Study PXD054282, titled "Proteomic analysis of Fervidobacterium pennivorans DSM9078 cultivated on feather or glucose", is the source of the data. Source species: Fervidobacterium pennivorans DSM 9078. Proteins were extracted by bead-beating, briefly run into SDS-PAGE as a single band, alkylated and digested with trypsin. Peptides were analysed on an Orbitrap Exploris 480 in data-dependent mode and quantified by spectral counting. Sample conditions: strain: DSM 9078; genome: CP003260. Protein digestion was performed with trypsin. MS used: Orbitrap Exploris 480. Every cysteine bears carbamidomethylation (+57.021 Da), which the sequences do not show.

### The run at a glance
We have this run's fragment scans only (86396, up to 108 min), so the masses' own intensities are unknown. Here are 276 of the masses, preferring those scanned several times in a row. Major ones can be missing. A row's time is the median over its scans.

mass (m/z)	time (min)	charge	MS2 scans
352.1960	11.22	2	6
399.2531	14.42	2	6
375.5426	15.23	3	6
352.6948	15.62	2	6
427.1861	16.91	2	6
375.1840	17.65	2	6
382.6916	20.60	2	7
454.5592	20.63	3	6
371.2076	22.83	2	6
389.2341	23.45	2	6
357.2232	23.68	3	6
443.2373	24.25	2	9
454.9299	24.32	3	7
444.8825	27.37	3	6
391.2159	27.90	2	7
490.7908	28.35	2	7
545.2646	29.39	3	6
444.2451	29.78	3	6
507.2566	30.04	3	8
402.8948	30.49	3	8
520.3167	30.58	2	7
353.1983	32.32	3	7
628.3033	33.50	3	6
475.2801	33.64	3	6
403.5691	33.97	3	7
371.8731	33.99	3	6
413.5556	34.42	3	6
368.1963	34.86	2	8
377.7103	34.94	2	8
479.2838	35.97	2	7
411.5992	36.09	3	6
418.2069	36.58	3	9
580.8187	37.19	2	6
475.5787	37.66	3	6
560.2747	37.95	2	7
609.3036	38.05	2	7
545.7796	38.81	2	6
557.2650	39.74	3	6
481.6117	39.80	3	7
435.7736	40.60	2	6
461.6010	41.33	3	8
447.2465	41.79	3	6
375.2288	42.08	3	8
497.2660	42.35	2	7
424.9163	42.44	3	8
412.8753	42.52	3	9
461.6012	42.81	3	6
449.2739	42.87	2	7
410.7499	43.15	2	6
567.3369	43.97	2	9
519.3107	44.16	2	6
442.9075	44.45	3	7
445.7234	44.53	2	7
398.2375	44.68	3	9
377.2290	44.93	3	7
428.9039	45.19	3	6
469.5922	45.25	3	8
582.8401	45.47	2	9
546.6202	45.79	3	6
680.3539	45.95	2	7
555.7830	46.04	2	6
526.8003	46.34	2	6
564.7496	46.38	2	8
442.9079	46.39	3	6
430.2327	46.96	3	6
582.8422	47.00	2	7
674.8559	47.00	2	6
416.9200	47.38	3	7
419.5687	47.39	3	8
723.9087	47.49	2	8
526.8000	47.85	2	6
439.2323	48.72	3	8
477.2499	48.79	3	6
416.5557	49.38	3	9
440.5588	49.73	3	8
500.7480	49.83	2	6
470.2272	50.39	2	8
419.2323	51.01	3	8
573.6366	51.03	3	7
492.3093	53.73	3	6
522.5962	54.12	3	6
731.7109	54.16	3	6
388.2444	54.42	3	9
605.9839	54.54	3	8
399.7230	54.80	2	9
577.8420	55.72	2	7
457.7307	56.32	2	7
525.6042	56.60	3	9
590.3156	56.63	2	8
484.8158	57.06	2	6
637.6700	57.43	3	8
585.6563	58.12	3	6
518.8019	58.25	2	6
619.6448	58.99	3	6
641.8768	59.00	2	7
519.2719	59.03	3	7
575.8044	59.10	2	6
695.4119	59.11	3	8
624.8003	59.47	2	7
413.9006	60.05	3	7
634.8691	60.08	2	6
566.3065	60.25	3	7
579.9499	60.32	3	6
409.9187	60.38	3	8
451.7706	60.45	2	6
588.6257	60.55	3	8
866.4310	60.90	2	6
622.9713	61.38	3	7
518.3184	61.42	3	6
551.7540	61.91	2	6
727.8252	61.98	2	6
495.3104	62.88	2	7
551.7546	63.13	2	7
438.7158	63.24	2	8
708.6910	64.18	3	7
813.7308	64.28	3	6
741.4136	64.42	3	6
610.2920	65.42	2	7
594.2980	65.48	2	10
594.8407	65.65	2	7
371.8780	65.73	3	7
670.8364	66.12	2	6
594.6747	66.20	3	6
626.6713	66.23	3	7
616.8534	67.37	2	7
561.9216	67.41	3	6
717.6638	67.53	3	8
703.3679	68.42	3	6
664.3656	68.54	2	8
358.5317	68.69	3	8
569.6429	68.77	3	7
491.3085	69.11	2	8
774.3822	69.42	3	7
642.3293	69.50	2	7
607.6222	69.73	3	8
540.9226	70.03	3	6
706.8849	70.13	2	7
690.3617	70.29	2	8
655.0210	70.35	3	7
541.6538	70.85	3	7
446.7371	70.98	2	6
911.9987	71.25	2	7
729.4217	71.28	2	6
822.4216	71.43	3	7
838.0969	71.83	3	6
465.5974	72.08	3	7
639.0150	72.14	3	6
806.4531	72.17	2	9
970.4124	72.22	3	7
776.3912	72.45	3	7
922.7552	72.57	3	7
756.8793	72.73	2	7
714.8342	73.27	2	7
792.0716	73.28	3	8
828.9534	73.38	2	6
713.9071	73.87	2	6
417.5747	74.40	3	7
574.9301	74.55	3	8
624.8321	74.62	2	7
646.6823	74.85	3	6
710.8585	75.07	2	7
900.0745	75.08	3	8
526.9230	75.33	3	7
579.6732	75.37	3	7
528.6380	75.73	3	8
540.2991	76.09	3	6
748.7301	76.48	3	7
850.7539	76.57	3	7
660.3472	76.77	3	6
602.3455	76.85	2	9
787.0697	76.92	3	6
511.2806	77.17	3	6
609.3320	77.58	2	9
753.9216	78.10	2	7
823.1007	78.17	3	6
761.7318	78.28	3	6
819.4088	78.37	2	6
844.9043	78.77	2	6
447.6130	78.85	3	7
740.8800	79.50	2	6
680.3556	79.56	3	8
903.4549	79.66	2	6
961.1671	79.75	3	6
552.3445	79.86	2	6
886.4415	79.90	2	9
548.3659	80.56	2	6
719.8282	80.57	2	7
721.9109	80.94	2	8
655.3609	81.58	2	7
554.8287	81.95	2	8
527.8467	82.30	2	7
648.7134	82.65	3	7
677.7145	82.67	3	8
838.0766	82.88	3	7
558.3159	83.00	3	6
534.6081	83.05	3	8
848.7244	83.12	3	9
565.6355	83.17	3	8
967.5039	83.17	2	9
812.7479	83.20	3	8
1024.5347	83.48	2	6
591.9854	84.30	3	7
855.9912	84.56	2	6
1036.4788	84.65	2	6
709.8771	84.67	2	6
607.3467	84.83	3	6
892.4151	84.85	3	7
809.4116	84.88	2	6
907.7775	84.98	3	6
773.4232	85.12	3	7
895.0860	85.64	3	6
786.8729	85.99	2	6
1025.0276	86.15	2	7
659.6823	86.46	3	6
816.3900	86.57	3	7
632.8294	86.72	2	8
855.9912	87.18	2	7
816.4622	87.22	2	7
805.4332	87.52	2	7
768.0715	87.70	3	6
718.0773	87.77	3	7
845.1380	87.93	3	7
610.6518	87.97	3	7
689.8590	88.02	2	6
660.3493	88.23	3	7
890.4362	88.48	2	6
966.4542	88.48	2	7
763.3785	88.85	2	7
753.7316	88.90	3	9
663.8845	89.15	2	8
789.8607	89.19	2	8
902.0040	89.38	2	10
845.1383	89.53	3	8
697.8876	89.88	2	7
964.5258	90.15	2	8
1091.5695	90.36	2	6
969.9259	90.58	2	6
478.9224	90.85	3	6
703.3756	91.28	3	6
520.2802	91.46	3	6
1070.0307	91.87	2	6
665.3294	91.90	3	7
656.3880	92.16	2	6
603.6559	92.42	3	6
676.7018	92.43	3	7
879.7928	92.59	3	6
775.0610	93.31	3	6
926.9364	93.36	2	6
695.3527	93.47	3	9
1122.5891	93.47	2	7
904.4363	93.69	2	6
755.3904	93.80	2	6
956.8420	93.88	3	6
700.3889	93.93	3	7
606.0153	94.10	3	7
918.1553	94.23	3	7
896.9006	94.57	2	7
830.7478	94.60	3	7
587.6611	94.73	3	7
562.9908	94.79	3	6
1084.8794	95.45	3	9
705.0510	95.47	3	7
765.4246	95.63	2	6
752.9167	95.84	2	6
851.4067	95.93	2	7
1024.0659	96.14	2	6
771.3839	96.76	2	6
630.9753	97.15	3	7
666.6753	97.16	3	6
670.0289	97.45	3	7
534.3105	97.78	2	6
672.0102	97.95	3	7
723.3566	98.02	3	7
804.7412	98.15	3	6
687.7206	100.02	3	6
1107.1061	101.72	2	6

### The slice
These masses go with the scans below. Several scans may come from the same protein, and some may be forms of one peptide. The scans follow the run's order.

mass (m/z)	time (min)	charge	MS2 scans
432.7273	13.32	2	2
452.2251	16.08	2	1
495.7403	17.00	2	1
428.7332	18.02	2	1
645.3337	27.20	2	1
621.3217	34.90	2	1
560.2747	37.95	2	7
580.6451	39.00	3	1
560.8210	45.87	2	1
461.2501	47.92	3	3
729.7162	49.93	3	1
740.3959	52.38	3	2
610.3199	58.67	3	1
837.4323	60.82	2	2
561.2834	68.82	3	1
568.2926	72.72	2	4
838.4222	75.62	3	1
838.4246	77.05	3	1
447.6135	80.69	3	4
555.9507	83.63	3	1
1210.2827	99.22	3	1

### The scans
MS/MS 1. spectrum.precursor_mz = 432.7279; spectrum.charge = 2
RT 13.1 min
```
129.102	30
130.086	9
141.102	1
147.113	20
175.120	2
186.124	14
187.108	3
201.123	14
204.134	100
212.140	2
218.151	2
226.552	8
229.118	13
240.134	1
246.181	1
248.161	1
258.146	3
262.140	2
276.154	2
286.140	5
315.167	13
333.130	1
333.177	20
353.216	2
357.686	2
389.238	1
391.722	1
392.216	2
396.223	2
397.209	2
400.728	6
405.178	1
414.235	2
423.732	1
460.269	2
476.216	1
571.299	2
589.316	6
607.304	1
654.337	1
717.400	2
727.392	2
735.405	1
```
Ranking: {"M[+15.9949]KEALEK": "secure"}
Protein: L-glutamate gamma-semialdehyde dehydrogenase (Ferpe_1995, H9UEV0)
Peak labels: y1-H2O at 129.102, y1-NH3 at 130.086, y1 at 147.113, b2-CH4SO at 212.140, y2-H2O at 258.146, y2 at 276.154, y3 at 389.238, prec-CH4SO(2+) at 400.728, b3 at 405.178, y4 at 460.269, b4 at 476.216, y5 at 589.316

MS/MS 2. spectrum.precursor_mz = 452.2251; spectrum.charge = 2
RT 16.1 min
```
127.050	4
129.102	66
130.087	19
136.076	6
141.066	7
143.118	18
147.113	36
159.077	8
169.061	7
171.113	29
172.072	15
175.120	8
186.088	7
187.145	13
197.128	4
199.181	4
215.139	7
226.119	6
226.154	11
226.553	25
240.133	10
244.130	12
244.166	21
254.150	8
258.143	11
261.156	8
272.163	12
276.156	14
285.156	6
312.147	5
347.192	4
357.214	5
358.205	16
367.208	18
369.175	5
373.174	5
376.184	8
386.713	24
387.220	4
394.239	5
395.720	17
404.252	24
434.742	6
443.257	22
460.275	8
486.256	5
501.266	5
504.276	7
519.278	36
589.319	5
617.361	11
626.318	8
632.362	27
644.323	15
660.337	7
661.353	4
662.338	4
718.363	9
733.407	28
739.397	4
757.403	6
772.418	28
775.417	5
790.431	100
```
Ranking: {"ANEELAEK": "secure"}
Protein: L-glutamate gamma-semialdehyde dehydrogenase (Ferpe_1995, H9UEV0)
Peak labels: y1-H2O at 129.102, y1-NH3 at 130.087, y1 at 147.113, b2-NH3 at 169.061, b2 at 186.088, y2-H2O at 258.143, y2 at 276.156, y3 at 347.192, y4 at 460.275, y5 at 589.319, y6 at 718.363

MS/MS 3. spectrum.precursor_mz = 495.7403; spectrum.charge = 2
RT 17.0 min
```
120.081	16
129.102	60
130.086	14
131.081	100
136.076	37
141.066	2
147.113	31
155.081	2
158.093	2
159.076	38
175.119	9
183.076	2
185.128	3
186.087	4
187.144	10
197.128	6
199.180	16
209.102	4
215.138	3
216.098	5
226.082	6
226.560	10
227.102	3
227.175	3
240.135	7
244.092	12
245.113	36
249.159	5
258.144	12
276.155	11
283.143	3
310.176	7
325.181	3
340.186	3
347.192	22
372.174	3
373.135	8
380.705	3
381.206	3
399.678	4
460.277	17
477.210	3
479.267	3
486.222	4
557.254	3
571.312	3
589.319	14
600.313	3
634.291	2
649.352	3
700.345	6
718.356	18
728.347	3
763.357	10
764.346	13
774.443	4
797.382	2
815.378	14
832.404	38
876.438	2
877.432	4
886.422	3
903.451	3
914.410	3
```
Compared with scan 2, the neutral mass is about 87.03 Da heavier. Recurring here: scan 2's y1, y2, y3, y4, y5 and y6.
Ranking: {"SANEELAEK": "secure"}
Protein: L-glutamate gamma-semialdehyde dehydrogenase (Ferpe_1995, H9UEV0)
Peak labels: y1-H2O at 129.102, y1-NH3 at 130.086, a2 at 131.081, b2-H2O at 141.066, y1 at 147.113, internal-AN-CO at 158.093, b2 at 159.076, internal-LA at 185.128, internal-AN at 186.087, internal-NE-CO at 216.098, internal-NE-H2O at 226.082, internal-NE at 244.092, y2-H2O at 258.144, y2 at 276.155, y3 at 347.192, internal-EEL at 372.174, internal-NEE at 373.135, y4 at 460.277, internal-NEEL at 486.222, y5-H2O at 571.312, y5 at 589.319, y6-H2O at 700.345, y6 at 718.356, y7-NH3 at 815.378, y7 at 832.404, y8-NH3 at 886.422

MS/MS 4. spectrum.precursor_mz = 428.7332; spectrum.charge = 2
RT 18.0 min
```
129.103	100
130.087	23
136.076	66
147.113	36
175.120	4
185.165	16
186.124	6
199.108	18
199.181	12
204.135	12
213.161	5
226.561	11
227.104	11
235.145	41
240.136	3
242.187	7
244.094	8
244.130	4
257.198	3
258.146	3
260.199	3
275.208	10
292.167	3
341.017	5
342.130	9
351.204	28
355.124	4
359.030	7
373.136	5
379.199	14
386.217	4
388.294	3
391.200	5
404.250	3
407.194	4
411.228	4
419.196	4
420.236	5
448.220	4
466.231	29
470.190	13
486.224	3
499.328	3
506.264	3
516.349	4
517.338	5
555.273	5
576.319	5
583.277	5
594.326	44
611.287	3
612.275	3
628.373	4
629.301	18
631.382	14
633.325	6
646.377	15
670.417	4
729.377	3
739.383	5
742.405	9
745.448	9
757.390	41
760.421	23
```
Ranking: {"VYKDFGK": "secure"}
Protein: L-glutamate gamma-semialdehyde dehydrogenase (Ferpe_1995, H9UEV0)
Peak labels: y1-H2O at 129.103, y1-NH3 at 130.087, imm. Y at 136.076, y1 at 147.113, y2-H2O at 186.124, y2 at 204.135, a2 at 235.145, internal-KD at 244.130, internal-YK at 292.167, y3 at 351.204, y6(2+) at 379.199, internal-KDF at 391.200, internal-YKD at 407.194, y4-H2O at 448.220, y4 at 466.231, b4 at 506.264, y5-H2O at 576.319, y5 at 594.326, y6-H2O at 739.383, y6 at 757.390

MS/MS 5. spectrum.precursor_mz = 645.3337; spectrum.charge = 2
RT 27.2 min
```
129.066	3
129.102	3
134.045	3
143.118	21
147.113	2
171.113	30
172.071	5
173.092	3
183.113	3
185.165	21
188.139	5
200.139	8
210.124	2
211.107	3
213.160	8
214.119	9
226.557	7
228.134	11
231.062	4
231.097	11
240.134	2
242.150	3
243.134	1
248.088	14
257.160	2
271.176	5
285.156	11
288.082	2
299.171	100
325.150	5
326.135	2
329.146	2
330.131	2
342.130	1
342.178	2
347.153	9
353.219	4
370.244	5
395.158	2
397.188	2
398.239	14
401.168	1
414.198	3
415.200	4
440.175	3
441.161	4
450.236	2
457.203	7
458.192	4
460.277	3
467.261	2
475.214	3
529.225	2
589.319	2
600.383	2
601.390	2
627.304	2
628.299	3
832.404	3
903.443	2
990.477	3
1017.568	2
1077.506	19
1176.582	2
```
Relative to scan 3, this peptide measures about 299.19 Da heavier. The peaks in common include scan 3's y1, y4, y5 and y7.
Ranking: {"IVSSANEELAEK": "probable"}
Protein: L-glutamate gamma-semialdehyde dehydrogenase (Ferpe_1995, H9UEV0)
Peak labels: y1-H2O at 129.102, y1 at 147.113, a2 at 185.165, b2 at 213.160, y4 at 460.277, y5 at 589.319, y7 at 832.404, y8 at 903.443, y9 at 990.477, y10 at 1077.506, y11 at 1176.582

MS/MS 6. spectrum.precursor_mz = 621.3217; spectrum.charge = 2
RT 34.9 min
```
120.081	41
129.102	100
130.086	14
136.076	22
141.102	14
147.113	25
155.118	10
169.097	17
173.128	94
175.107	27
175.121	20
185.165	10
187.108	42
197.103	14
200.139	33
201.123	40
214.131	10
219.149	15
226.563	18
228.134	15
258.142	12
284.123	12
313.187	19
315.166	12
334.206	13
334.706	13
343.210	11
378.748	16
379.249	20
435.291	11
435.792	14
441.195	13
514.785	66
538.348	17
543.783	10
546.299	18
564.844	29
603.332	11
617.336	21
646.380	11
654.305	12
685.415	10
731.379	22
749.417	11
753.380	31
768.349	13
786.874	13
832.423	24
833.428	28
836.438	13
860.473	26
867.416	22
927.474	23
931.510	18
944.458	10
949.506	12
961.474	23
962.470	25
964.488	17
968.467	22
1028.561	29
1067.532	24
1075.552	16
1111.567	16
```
Ranking: {"SINPSKPDEVVG": "uncertain"}
Protein: L-glutamate gamma-semialdehyde dehydrogenase (Ferpe_1995, H9UEV0), if the peptide is right
Peak labels: a2 at 173.128, y2 at 175.107, b2 at 201.123, b3 at 315.166, y9 at 927.474, b9 at 968.467, b10 at 1067.532

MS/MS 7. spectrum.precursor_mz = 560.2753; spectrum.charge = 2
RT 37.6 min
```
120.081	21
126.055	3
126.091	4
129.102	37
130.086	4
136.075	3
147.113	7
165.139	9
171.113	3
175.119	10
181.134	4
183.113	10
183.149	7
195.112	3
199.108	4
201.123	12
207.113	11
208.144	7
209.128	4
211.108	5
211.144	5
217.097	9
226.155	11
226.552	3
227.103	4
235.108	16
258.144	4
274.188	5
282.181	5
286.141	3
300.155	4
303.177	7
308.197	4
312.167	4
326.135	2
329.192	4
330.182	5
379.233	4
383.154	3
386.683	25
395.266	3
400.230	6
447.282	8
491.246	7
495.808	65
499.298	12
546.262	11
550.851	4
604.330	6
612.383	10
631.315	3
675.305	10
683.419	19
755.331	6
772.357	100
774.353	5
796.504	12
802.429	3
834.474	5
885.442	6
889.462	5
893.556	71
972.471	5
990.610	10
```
Ranking: {"FSIPENEQR": "secure"}
Protein: L-glutamate gamma-semialdehyde dehydrogenase (Ferpe_1995, H9UEV0)
Peak labels: imm. F at 120.081, y1 at 175.119, a2 at 207.113, b2-H2O at 217.097, b2 at 235.108, y2 at 303.177, b3-H2O at 330.182, y6(2+) at 386.683, y4 at 546.262, y5 at 675.305, y6-NH3 at 755.331, y6 at 772.357, y7 at 885.442, y8 at 972.471

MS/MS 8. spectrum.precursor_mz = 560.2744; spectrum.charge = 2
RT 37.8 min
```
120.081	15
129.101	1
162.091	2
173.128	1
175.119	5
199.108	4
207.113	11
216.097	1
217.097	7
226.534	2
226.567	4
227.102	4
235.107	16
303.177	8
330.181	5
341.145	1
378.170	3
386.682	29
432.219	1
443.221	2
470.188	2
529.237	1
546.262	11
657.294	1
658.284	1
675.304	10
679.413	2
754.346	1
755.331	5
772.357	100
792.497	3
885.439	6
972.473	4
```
The same precursor as scan 7 and at about the same time. Recurring here: scan 7's y1, y2, y4, y5, y6, y6(2+), y7 and y8.
Ranking: {"FSIPENEQR": "secure"}
Protein: L-glutamate gamma-semialdehyde dehydrogenase (Ferpe_1995, H9UEV0)
Peak labels: imm. F at 120.081, y1 at 175.119, internal-PE-CO at 199.108, a2 at 207.113, b2-H2O at 217.097, internal-PE at 227.102, b2 at 235.107, y2 at 303.177, b3-H2O at 330.181, internal-PEN at 341.145, y6-NH3(2+) at 378.170, y6(2+) at 386.682, y3 at 432.219, y7(2+) at 443.221, internal-PENE at 470.188, y4-NH3 at 529.237, y4 at 546.262, y5-H2O at 657.294, y5-NH3 at 658.284, y5 at 675.304, y6-H2O at 754.346, y6-NH3 at 755.331, y6 at 772.357, y7 at 885.439, y8 at 972.473

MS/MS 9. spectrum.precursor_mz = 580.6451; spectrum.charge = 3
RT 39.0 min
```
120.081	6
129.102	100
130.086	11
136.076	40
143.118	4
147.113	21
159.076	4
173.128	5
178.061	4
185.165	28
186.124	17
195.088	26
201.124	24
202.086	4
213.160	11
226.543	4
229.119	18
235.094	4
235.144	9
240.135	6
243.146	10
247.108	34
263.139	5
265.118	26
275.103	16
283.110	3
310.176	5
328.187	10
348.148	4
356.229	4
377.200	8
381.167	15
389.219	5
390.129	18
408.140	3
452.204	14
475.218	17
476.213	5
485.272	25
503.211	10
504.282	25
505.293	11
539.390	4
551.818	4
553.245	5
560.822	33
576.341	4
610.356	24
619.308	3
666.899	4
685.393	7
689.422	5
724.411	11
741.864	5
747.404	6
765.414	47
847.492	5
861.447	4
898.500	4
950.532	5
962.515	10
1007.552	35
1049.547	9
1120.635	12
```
Ranking: {"EYDIVIGGKPYKTEK": "secure"}
Protein: L-glutamate gamma-semialdehyde dehydrogenase (Ferpe_1995, H9UEV0)
Peak labels: y1-H2O at 129.102, y1-NH3 at 130.086, imm. Y at 136.076, y1 at 147.113, internal-IV-CO at 185.165, internal-GK at 186.124, internal-DI-CO at 201.124, internal-IV at 213.160, internal-DI at 229.119, internal-GGK at 243.146, a2 at 265.118, b2-H2O at 275.103, internal-DIV at 328.187, internal-IGGK at 356.229, y3 at 377.200, internal-KPY at 389.219, b3-H2O at 390.129, b3 at 408.140, b4-H2O at 503.211, y9(2+) at 504.282, y4 at 505.293, y10-H2O(2+) at 551.818, y10(2+) at 560.822, y11(2+) at 610.356, internal-PYKTE at 619.308, y12(2+) at 666.899, y13(2+) at 724.411, y6-H2O at 747.404, y6 at 765.414, y8 at 950.532, y9 at 1007.552, y10 at 1120.635

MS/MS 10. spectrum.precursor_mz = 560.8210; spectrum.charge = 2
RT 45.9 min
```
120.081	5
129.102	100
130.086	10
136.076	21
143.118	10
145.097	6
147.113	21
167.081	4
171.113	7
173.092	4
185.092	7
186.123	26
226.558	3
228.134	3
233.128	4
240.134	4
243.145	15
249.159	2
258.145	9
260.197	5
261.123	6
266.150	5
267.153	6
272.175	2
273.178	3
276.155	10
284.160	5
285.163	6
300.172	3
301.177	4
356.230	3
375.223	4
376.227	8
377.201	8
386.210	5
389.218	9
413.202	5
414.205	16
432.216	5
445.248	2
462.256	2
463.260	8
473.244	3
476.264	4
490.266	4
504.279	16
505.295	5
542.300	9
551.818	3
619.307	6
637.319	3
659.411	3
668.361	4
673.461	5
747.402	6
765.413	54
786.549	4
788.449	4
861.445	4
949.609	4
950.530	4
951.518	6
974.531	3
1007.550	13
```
Against scan 9, this peptide measures about 619.29 Da lighter. The peaks in common include that scan's y1, y3, y4, y6, y8, y9 and y9(2+).
Ranking: {"IGGKPYKTEK": "secure"}
Protein: L-glutamate gamma-semialdehyde dehydrogenase (Ferpe_1995, H9UEV0)
Peak labels: y1-H2O at 129.102, y1-NH3 at 130.086, imm. Y at 136.076, a2 at 143.118, y1 at 147.113, b2 at 171.113, b3 at 228.134, internal-GGK at 243.145, y2-H2O at 258.145, y2 at 276.155, b4 at 356.230, y3 at 377.201, internal-KPY at 389.218, internal-PYKT at 490.266, y9(2+) at 504.279, y4 at 505.295, prec-H2O(2+) at 551.818, internal-PYKTE at 619.307, y5 at 668.361, y6-H2O at 747.402, y6 at 765.413, y8 at 950.530, b9 at 974.531, y9 at 1007.550

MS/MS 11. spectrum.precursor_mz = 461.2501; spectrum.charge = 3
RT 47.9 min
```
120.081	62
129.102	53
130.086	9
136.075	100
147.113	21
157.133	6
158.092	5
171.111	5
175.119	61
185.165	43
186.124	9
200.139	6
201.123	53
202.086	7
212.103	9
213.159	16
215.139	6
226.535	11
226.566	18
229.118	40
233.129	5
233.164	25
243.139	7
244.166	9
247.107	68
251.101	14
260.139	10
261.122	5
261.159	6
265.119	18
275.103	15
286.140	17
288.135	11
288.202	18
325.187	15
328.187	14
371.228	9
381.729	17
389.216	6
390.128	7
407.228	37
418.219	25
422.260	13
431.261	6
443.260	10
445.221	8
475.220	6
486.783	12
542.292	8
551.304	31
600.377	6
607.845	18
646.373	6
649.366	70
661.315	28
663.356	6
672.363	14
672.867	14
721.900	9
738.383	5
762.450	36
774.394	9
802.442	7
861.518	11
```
Against scan 9, this peptide measures about 358.18 Da lighter. Recurring here: scan 9's y1. Shifted by that mass, divided by the ion's charge: that scan's y6 to 407.228 (y3 here), y9 to 649.366 (y6 here), y9(2+) to 325.187 (y6(2+) here), y10 to 762.450 (y7 here), y10(2+) to 381.729 (y7(2+) here).
Ranking: {"EYDIVIGGKPYK": "probable"}
Protein: L-glutamate gamma-semialdehyde dehydrogenase (Ferpe_1995, H9UEV0)
Peak labels: y1-H2O at 129.102, y1-NH3 at 130.086, imm. Y at 136.075, y1 at 147.113, a2 at 265.119, b2-H2O at 275.103, y6(2+) at 325.187, internal-DIV at 328.187, y7(2+) at 381.729, y3-H2O at 389.216, b3-H2O at 390.128, y3 at 407.228, y8(2+) at 431.261, y6 at 649.366, y7 at 762.450, y8 at 861.518

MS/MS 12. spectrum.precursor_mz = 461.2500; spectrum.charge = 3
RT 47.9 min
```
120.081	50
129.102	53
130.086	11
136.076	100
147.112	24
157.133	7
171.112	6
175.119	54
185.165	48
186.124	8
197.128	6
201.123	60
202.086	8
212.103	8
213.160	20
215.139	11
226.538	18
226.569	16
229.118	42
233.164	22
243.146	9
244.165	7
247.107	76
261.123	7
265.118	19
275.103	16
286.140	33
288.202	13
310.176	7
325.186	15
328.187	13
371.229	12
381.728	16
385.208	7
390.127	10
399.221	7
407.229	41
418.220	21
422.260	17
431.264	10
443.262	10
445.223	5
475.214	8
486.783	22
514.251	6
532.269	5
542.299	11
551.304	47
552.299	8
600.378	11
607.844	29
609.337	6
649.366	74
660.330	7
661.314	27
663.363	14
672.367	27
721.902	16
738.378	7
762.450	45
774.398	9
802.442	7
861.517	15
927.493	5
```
Same precursor as scan 11 and at about the same time. Shared peaks include that scan's y1, y3, y6, y6(2+), y7, y7(2+), y8 and y8(2+).
Ranking: {"EYDIVIGGKPYK": "secure"}
Protein: L-glutamate gamma-semialdehyde dehydrogenase (Ferpe_1995, H9UEV0)
Peak labels: y1-H2O at 129.102, y1-NH3 at 130.086, imm. Y at 136.076, y1 at 147.112, internal-GGK at 243.146, a2 at 265.118, b2-H2O at 275.103, y2 at 310.176, y6(2+) at 325.186, internal-DIV at 328.187, y7(2+) at 381.728, b3-H2O at 390.127, y3 at 407.229, y8(2+) at 431.264, y6 at 649.366, y7 at 762.450, y8 at 861.517

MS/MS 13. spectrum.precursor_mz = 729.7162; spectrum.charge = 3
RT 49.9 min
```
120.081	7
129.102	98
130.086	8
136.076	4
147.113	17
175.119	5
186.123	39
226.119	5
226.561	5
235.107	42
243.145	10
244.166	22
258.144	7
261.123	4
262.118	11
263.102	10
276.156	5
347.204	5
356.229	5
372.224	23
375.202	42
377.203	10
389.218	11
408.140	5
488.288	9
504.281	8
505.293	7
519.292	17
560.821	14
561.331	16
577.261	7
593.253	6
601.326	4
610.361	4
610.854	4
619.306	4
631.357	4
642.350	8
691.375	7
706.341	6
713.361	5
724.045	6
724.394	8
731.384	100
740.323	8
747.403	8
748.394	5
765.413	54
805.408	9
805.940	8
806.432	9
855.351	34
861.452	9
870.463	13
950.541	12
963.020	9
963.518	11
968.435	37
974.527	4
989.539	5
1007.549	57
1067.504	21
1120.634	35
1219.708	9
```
Compared with scan 9, this peptide measures about 447.21 Da heavier. The peaks in common include that scan's y3, y4, y6, y9, y9(2+), y10, y10(2+) and y11(2+). Shifted by that mass: scan 9's b3 to 855.351 (b7 here).
Ranking: {"DFGKEYDIVIGGKPYKTEK": "secure"}
Protein: L-glutamate gamma-semialdehyde dehydrogenase (Ferpe_1995, H9UEV0)
Peak labels: imm. F at 120.081, y1-H2O at 129.102, y1-NH3 at 130.086, imm. Y at 136.076, y1 at 147.113, internal-GK at 186.123, a2 at 235.107, internal-GGK at 243.145, y2-H2O at 258.144, internal-PY at 261.123, b2 at 263.102, y2 at 276.156, internal-IGGK at 356.229, y3 at 377.203, internal-KPY at 389.218, internal-EYD at 408.140, y9(2+) at 504.281, y4 at 505.293, y10(2+) at 560.821, b5 at 577.261, y11(2+) at 610.361, b11(2+) at 619.306, y17(3+) at 642.350, y18(3+) at 691.375, prec-NH3(3+) at 724.045, b6 at 740.323, y6-H2O at 747.403, y6 at 765.413, y14(2+) at 805.940, b7 at 855.351, y15-H2O(2+) at 861.452, y15(2+) at 870.463, y17(2+) at 963.020, y17(2+)+i at 963.518, b8 at 968.435, y9-H2O at 989.539, y9 at 1007.549, b9 at 1067.504, y10 at 1120.634, y11 at 1219.708

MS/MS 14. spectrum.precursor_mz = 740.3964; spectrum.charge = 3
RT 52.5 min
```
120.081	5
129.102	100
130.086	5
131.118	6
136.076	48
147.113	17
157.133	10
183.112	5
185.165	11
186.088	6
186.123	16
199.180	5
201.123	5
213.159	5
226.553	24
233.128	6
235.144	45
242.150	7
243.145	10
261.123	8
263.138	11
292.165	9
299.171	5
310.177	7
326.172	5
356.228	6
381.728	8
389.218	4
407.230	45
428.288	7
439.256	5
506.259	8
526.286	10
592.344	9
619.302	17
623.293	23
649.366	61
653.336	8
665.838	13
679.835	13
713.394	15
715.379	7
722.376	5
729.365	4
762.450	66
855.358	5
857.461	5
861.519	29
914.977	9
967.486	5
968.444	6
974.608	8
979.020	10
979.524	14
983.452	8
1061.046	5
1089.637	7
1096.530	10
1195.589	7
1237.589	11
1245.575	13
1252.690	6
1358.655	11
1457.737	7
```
Compared with scan 11, the neutral mass is about 837.44 Da heavier. Shared peaks include that scan's y1, y3, y6, y7, y7(2+) and y8.
Ranking: {"VYKDFGKEYDIVIGGKPYK": "secure"}
Protein: L-glutamate gamma-semialdehyde dehydrogenase (Ferpe_1995, H9UEV0)
Peak labels: imm. F at 120.081, y1-H2O at 129.102, y1-NH3 at 130.086, imm. Y at 136.076, y1 at 147.113, internal-IV-CO at 185.165, internal-GK at 186.123, internal-IV at 213.159, internal-PY-CO at 233.128, a2 at 235.144, internal-GGK at 243.145, internal-PY at 261.123, b2 at 263.138, y2-H2O at 292.165, y2 at 310.177, internal-IGGK at 356.228, y7(2+) at 381.728, y3-H2O at 389.218, y3 at 407.230, b4 at 506.259, y5 at 592.344, b10(2+) at 623.293, y6 at 649.366, b5 at 653.336, b11(2+) at 679.835, b12(2+) at 729.365, y7 at 762.450, y15(2+) at 857.461, y8 at 861.519, y16(2+) at 914.977, b8 at 967.486, y9 at 974.608, y17(2+) at 979.020, y17(2+)+i at 979.524, y10 at 1089.637, b10 at 1245.575, y11 at 1252.690, b11 at 1358.655, b12 at 1457.737

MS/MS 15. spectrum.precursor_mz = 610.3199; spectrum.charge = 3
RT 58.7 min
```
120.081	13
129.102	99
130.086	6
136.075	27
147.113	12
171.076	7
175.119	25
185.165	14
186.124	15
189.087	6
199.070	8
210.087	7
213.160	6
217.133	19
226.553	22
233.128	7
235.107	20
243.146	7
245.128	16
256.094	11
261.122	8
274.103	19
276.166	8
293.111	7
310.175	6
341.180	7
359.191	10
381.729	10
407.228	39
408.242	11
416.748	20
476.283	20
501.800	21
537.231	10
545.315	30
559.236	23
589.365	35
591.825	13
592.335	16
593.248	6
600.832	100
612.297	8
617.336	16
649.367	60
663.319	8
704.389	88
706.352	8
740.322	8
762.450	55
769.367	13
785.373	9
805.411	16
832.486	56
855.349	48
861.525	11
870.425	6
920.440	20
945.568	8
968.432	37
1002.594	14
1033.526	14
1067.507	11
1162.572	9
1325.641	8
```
Compared with scan 13, this peptide measures about 358.19 Da lighter. Shared peaks include scan 13's b6, b7, b8, b9 and y1. Shifted by that mass, divided by the ion's charge: scan 13's y6 to 407.228 (y3 here), y9 to 649.367 (y6 here), y10 to 762.450 (y7 here), y10(2+) to 381.729 (y7(2+) here), y11 to 861.525 (y8 here).
Ranking: {"DFGKEYDIVIGGKPYK": "secure"}
Protein: L-glutamate gamma-semialdehyde dehydrogenase (Ferpe_1995, H9UEV0)
Peak labels: imm. F at 120.081, y1-H2O at 129.102, y1-NH3 at 130.086, imm. Y at 136.075, y1 at 147.113, a2 at 235.107, internal-GGK at 243.146, y2 at 310.175, y7(2+) at 381.729, y3 at 407.228, y10(2+) at 545.315, y6 at 649.367, b6 at 740.322, y7 at 762.450, b7 at 855.349, y8 at 861.525, b8 at 968.432, b9 at 1067.507, b10-H2O at 1162.572

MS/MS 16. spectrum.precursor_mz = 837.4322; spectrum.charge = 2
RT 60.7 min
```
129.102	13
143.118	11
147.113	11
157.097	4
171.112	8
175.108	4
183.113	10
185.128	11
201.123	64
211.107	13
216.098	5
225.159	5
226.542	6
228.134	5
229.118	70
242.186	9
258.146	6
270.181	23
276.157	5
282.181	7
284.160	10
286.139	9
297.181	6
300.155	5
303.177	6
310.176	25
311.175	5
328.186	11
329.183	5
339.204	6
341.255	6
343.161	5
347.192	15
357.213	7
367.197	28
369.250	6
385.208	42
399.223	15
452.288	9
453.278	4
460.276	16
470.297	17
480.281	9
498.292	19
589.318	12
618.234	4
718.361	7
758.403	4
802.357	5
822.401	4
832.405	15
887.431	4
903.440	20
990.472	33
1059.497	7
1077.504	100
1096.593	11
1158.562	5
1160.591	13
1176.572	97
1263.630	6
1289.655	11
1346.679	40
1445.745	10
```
Against scan 5, this peptide measures about 384.20 Da heavier. Shared peaks include scan 5's y1, y4, y5, y7, y8, y9, y10 and y11.
Ranking: {"EVVGIVSSANEELAEK": "secure"}
Protein: L-glutamate gamma-semialdehyde dehydrogenase (Ferpe_1995, H9UEV0)
Peak labels: y1-H2O at 129.102, internal-GI-CO at 143.118, y1 at 147.113, internal-VG at 157.097, internal-GI at 171.112, internal-LA at 185.128, a2 at 201.123, b2-H2O at 211.107, b2 at 229.118, y2-H2O at 258.146, internal-VGI at 270.181, y2 at 276.157, b3-H2O at 310.176, b3 at 328.186, y3-H2O at 329.183, y3 at 347.192, a4 at 357.213, b4-H2O at 367.197, internal-VVGI at 369.250, b4 at 385.208, y4 at 460.276, a5 at 470.297, b5-H2O at 480.281, b5 at 498.292, y5 at 589.318, y6 at 718.361, y7 at 832.405, y8 at 903.440, y9 at 990.472, y10-H2O at 1059.497, y10 at 1077.504, y11-H2O at 1158.562, y11 at 1176.572, y12 at 1289.655, y13 at 1346.679, y14 at 1445.745

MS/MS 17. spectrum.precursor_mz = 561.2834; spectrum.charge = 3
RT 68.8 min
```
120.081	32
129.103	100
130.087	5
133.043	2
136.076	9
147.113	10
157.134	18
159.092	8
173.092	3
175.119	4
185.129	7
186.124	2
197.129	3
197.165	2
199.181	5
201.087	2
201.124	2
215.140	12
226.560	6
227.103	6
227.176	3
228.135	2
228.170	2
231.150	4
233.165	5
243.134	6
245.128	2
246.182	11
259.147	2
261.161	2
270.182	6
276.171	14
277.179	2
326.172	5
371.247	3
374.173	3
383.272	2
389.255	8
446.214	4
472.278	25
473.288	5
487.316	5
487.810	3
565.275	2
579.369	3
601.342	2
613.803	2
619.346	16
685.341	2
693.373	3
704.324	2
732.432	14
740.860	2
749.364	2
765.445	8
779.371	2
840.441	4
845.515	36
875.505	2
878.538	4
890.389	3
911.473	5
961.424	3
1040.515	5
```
Ranking: {"ALEAAWEAYKTWSR": "probable"}
Protein: a variant or close relative of L-glutamate gamma-semialdehyde dehydrogenase (Ferpe_1995, H9UEV0)
Peak labels: imm. Y at 136.076, a2 at 157.134, imm. W at 159.092, y1 at 175.119, b2 at 185.129, y2-NH3 at 245.128, y9(2+) at 613.803, y12(2+) at 749.364, y6 at 840.441, y7 at 911.473, y8 at 1040.515

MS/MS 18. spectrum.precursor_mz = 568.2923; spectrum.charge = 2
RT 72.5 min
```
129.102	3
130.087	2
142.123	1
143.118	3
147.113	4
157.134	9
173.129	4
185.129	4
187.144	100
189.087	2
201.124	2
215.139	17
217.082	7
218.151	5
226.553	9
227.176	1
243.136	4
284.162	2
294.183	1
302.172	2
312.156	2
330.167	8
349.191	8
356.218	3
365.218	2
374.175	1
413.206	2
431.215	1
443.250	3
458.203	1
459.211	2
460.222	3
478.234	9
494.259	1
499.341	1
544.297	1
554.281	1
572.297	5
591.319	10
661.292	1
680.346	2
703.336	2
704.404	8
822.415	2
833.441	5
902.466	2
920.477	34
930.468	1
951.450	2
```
Ranking: {"ALEAAWEAFK": "probable"}
Protein: L-glutamate gamma-semialdehyde dehydrogenase (Ferpe_1995, H9UEV0)
Peak labels: y1-H2O at 129.102, y1-NH3 at 130.087, y1 at 147.113, a2 at 157.134, b2 at 185.129, y2 at 294.183, y3 at 365.218, y4 at 494.259, y5 at 680.346, y7 at 822.415, y8 at 951.450
Probable second peptide in the scan: TLSEIIEMAK, 2+, precursor 567.81. Ions: b2 at 215.139, y2 at 218.151, b3 at 302.172, y3 at 349.191, b4 at 431.215, y4 at 478.234, b5 at 544.297, y5 at 591.319, y6 at 704.404, y7 at 833.441, y8 at 920.477

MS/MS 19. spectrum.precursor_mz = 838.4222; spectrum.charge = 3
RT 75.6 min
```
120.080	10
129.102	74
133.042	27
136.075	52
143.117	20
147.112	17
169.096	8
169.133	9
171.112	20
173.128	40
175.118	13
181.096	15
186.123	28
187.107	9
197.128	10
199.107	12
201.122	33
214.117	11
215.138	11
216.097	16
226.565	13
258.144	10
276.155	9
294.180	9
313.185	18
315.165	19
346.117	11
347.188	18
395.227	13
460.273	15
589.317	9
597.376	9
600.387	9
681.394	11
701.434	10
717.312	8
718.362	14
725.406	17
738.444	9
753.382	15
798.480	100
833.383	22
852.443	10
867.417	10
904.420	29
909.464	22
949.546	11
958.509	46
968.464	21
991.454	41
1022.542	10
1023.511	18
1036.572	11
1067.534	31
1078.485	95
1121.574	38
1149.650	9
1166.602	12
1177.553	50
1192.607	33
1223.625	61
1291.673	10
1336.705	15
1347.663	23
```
Against scan 16, the neutral mass is about 839.39 Da heavier. Shared peaks include scan 16's y1, y2, y3, y4, y5 and y6.
Ranking: {"SINPSKPDEVVGIVSSAN[+0.9840]EELAEK": "secure"}
Protein: L-glutamate gamma-semialdehyde dehydrogenase (Ferpe_1995, H9UEV0)
Peak labels: y1-H2O at 129.102, internal-GI-CO at 143.117, y1 at 147.112, internal-VS-H2O at 169.096, internal-GI at 171.112, a2 at 173.128, internal-VS at 187.107, b2 at 201.122, y2-H2O at 258.144, y2 at 276.155, internal-PSK at 313.185, b3 at 315.165, y3 at 347.188, y4 at 460.273, y5 at 589.317, y6 at 718.362, y7 at 833.383, y8 at 904.420, b9 at 968.464, y9 at 991.454, b10 at 1067.534, y10 at 1078.485, b11 at 1166.602, y11 at 1177.553, b12 at 1223.625, b13 at 1336.705, y13 at 1347.663

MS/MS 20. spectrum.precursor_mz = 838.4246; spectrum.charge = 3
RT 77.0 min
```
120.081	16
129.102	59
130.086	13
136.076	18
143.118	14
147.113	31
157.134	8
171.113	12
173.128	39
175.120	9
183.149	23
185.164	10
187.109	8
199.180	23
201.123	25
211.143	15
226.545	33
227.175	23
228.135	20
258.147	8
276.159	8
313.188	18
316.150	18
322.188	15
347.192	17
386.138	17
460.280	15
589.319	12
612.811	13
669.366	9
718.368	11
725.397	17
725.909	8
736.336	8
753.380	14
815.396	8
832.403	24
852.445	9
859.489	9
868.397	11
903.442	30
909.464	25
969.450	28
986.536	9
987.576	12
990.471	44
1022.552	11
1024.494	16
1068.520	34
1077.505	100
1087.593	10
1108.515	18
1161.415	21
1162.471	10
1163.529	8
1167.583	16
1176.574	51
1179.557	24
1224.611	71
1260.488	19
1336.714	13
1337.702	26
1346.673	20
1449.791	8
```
Same precursor as scan 19. A modification may sit on another residue here, which would move the fragments between the two sites. Recurring here: that scan's b2, y1, y2, y3, y4, y5 and y6.
Ranking: {"SIN[+0.9840]PSKPDEVVGIVSSANEELAEK": "secure"}
Protein: L-glutamate gamma-semialdehyde dehydrogenase (Ferpe_1995, H9UEV0)
Peak labels: y1-H2O at 129.102, y1-NH3 at 130.086, internal-GI-CO at 143.118, y1 at 147.113, internal-GI at 171.113, a2 at 173.128, internal-VS at 187.109, b2 at 201.123, y2-H2O at 258.147, y2 at 276.159, internal-PSK at 313.188, b3 at 316.150, y3 at 347.192, y4 at 460.280, y5 at 589.319, b12(2+) at 612.811, y6 at 718.368, y7 at 832.403, y8 at 903.442, b9 at 969.450, y9 at 990.471, b10 at 1068.520, y10 at 1077.505, b11 at 1167.583, y11 at 1176.574, b12 at 1224.611, b13 at 1337.702, y13 at 1346.673

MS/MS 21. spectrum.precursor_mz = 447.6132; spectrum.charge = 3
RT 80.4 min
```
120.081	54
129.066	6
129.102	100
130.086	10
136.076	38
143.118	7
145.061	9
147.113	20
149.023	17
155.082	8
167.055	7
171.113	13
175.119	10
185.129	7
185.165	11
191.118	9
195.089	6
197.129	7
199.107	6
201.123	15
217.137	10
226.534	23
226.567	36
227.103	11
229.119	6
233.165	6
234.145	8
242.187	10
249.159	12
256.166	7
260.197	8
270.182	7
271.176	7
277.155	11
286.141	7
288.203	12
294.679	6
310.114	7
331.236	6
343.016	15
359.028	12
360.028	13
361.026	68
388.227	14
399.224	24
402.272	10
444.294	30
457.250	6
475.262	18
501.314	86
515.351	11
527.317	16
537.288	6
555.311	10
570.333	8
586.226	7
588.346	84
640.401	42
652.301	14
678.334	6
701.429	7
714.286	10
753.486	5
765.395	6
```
Ranking: unassigned

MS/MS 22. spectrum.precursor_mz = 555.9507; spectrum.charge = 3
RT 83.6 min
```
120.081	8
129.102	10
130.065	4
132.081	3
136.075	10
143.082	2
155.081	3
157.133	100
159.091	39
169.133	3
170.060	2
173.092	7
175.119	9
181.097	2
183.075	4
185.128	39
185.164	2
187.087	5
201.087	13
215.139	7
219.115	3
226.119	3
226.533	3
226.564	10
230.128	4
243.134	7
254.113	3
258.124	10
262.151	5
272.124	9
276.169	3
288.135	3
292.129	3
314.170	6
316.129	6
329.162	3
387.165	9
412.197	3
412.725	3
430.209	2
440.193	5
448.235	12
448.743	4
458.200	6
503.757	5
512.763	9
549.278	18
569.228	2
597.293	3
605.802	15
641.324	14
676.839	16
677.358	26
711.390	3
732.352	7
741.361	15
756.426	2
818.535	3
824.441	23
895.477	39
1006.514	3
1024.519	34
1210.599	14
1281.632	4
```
Relative to scan 18, this peptide measures about 530.26 Da heavier. Shared peaks include that scan's b2. Shifted by that mass: that scan's y2 to 824.441 (y6 here), y3 to 895.477 (y7 here), y4 to 1024.519 (y8 here), y5 to 1210.599 (y9 here).
Ranking: {"ALEAAWEAFKTWSR": "secure"}
Protein: L-glutamate gamma-semialdehyde dehydrogenase (Ferpe_1995, H9UEV0)
Peak labels: imm. F at 120.081, internal-AA at 143.082, a2 at 157.133, imm. W at 159.091, internal-EA-CO at 173.092, y1 at 175.119, internal-EA-H2O at 183.075, b2 at 185.128, internal-EA at 201.087, internal-LE-CO at 215.139, internal-AW-CO at 230.128, internal-LE at 243.134, internal-EAA-H2O at 254.113, internal-AW at 258.124, y2 at 262.151, internal-EAA at 272.124, internal-FK at 276.169, internal-TW at 288.135, b3 at 314.170, internal-WE at 316.129, internal-AAW at 329.162, internal-AWE at 387.165, y6(2+) at 412.725, y3 at 448.235, internal-EAAW at 458.200, y8-H2O(2+) at 503.757, y8(2+) at 512.763, y4 at 549.278, y9-NH3(2+) at 597.293, y9(2+) at 605.802, y10(2+) at 641.324, y11(2+) at 676.839, y12-H2O(2+) at 732.352, y12(2+) at 741.361, y6 at 824.441, y7 at 895.477, y8-H2O at 1006.514, y8 at 1024.519, y9 at 1210.599, y10 at 1281.632

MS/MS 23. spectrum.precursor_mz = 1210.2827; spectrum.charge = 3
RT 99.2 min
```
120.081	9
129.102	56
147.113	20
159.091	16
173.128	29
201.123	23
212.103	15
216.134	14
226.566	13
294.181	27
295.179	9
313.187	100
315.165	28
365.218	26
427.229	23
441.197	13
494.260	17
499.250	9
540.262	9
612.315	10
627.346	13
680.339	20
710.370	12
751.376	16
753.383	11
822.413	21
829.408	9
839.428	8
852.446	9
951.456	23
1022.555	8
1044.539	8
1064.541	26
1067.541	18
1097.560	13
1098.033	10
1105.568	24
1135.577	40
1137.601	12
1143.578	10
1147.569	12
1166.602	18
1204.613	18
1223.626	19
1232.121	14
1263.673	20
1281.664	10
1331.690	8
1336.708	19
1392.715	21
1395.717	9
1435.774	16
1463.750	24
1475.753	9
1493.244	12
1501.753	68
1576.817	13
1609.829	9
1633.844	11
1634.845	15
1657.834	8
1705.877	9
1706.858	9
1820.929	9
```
Compared with scan 18, the neutral mass is about 2493.26 Da heavier. Shared peaks include scan 18's y1, y2, y3, y4, y5, y7 and y8.
Ranking: {"SINPSKPDEVVGIVSSANEELAEKALEAAWEAFK": "secure"}
Protein: L-glutamate gamma-semialdehyde dehydrogenase (Ferpe_1995, H9UEV0)
Peak labels: imm. F at 120.081, y1-H2O at 129.102, y1 at 147.113, imm. W at 159.091, a2 at 173.128, b2 at 201.123, internal-NP at 212.103, internal-SK at 216.134, y2 at 294.181, internal-PSK at 313.187, b3 at 315.165, y3 at 365.218, internal-NPSK at 427.229, internal-PDEV at 441.197, y4 at 494.260, b5 at 499.250, internal-PDEVV at 540.262, b12(2+) at 612.315, b6 at 627.346, y5 at 680.339, y6 at 751.376, y7 at 822.413, b8 at 839.428, y8 at 951.456, y9 at 1064.541, b10 at 1067.541, y31(3+) at 1105.568, y10 at 1135.577, y32(3+) at 1143.578, b11 at 1166.602, prec-NH3(3+) at 1204.613, b12 at 1223.626, y23(2+) at 1232.121, y11 at 1263.673, y24(2+) at 1281.664, b13 at 1336.708, y12 at 1392.715, y26(2+) at 1395.717, b14 at 1435.774, y13 at 1463.750, y28-NH3(2+) at 1493.244, y28(2+) at 1501.753, b16 at 1609.829, y31(2+) at 1657.834, y15 at 1705.877

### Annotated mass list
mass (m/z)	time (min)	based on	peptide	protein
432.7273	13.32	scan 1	M[+15.9949]KEALEK	L-glutamate gamma-semialdehyde dehydrogenase (H9UEV0)
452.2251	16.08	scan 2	ANEELAEK	L-glutamate gamma-semialdehyde dehydrogenase (H9UEV0)
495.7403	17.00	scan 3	SANEELAEK	L-glutamate gamma-semialdehyde dehydrogenase (H9UEV0)
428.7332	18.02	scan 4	VYKDFGK	L-glutamate gamma-semialdehyde dehydrogenase (H9UEV0)
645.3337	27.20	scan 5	IVSSANEELAEK	L-glutamate gamma-semialdehyde dehydrogenase (H9UEV0)
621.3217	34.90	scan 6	SINPSKPDEVVG (only a guess)	L-glutamate gamma-semialdehyde dehydrogenase (H9UEV0), if the peptide is right
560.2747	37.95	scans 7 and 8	FSIPENEQR	L-glutamate gamma-semialdehyde dehydrogenase (H9UEV0)
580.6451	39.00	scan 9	EYDIVIGGKPYKTEK	L-glutamate gamma-semialdehyde dehydrogenase (H9UEV0)
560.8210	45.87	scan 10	IGGKPYKTEK	L-glutamate gamma-semialdehyde dehydrogenase (H9UEV0)
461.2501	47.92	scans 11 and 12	EYDIVIGGKPYK	L-glutamate gamma-semialdehyde dehydrogenase (H9UEV0)
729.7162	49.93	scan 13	DFGKEYDIVIGGKPYKTEK	L-glutamate gamma-semialdehyde dehydrogenase (H9UEV0)
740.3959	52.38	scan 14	VYKDFGKEYDIVIGGKPYK	L-glutamate gamma-semialdehyde dehydrogenase (H9UEV0)
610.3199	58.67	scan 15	DFGKEYDIVIGGKPYK	L-glutamate gamma-semialdehyde dehydrogenase (H9UEV0)
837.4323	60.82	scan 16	EVVGIVSSANEELAEK	L-glutamate gamma-semialdehyde dehydrogenase (H9UEV0)
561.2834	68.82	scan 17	ALEAAWEAYKTWSR	a variant or close relative of L-glutamate gamma-semialdehyde dehydrogenase (H9UEV0)
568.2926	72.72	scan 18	ALEAAWEAFK	L-glutamate gamma-semialdehyde dehydrogenase (H9UEV0)
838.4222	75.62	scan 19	SINPSKPDEVVGIVSSAN[+0.9840]EELAEK	L-glutamate gamma-semialdehyde dehydrogenase (H9UEV0)
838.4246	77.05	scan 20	SIN[+0.9840]PSKPDEVVGIVSSANEELAEK	L-glutamate gamma-semialdehyde dehydrogenase (H9UEV0)
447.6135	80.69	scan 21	no label	-
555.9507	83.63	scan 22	ALEAAWEAFKTWSR	L-glutamate gamma-semialdehyde dehydrogenase (H9UEV0)
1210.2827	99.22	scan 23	SINPSKPDEVVGIVSSANEELAEKALEAAWEAFK	L-glutamate gamma-semialdehyde dehydrogenase (H9UEV0)

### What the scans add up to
- Scans 1, 2, 3, 4, 5, 7, 8, 9, 10, 11, 12, 13, 14, 15, 16, 17, 18, 19, 20, 22 and 23: 18 peptides of L-glutamate gamma-semialdehyde dehydrogenase (Ferpe_1995, H9UEV0) or of its close relatives. Scan 6 may belong here too.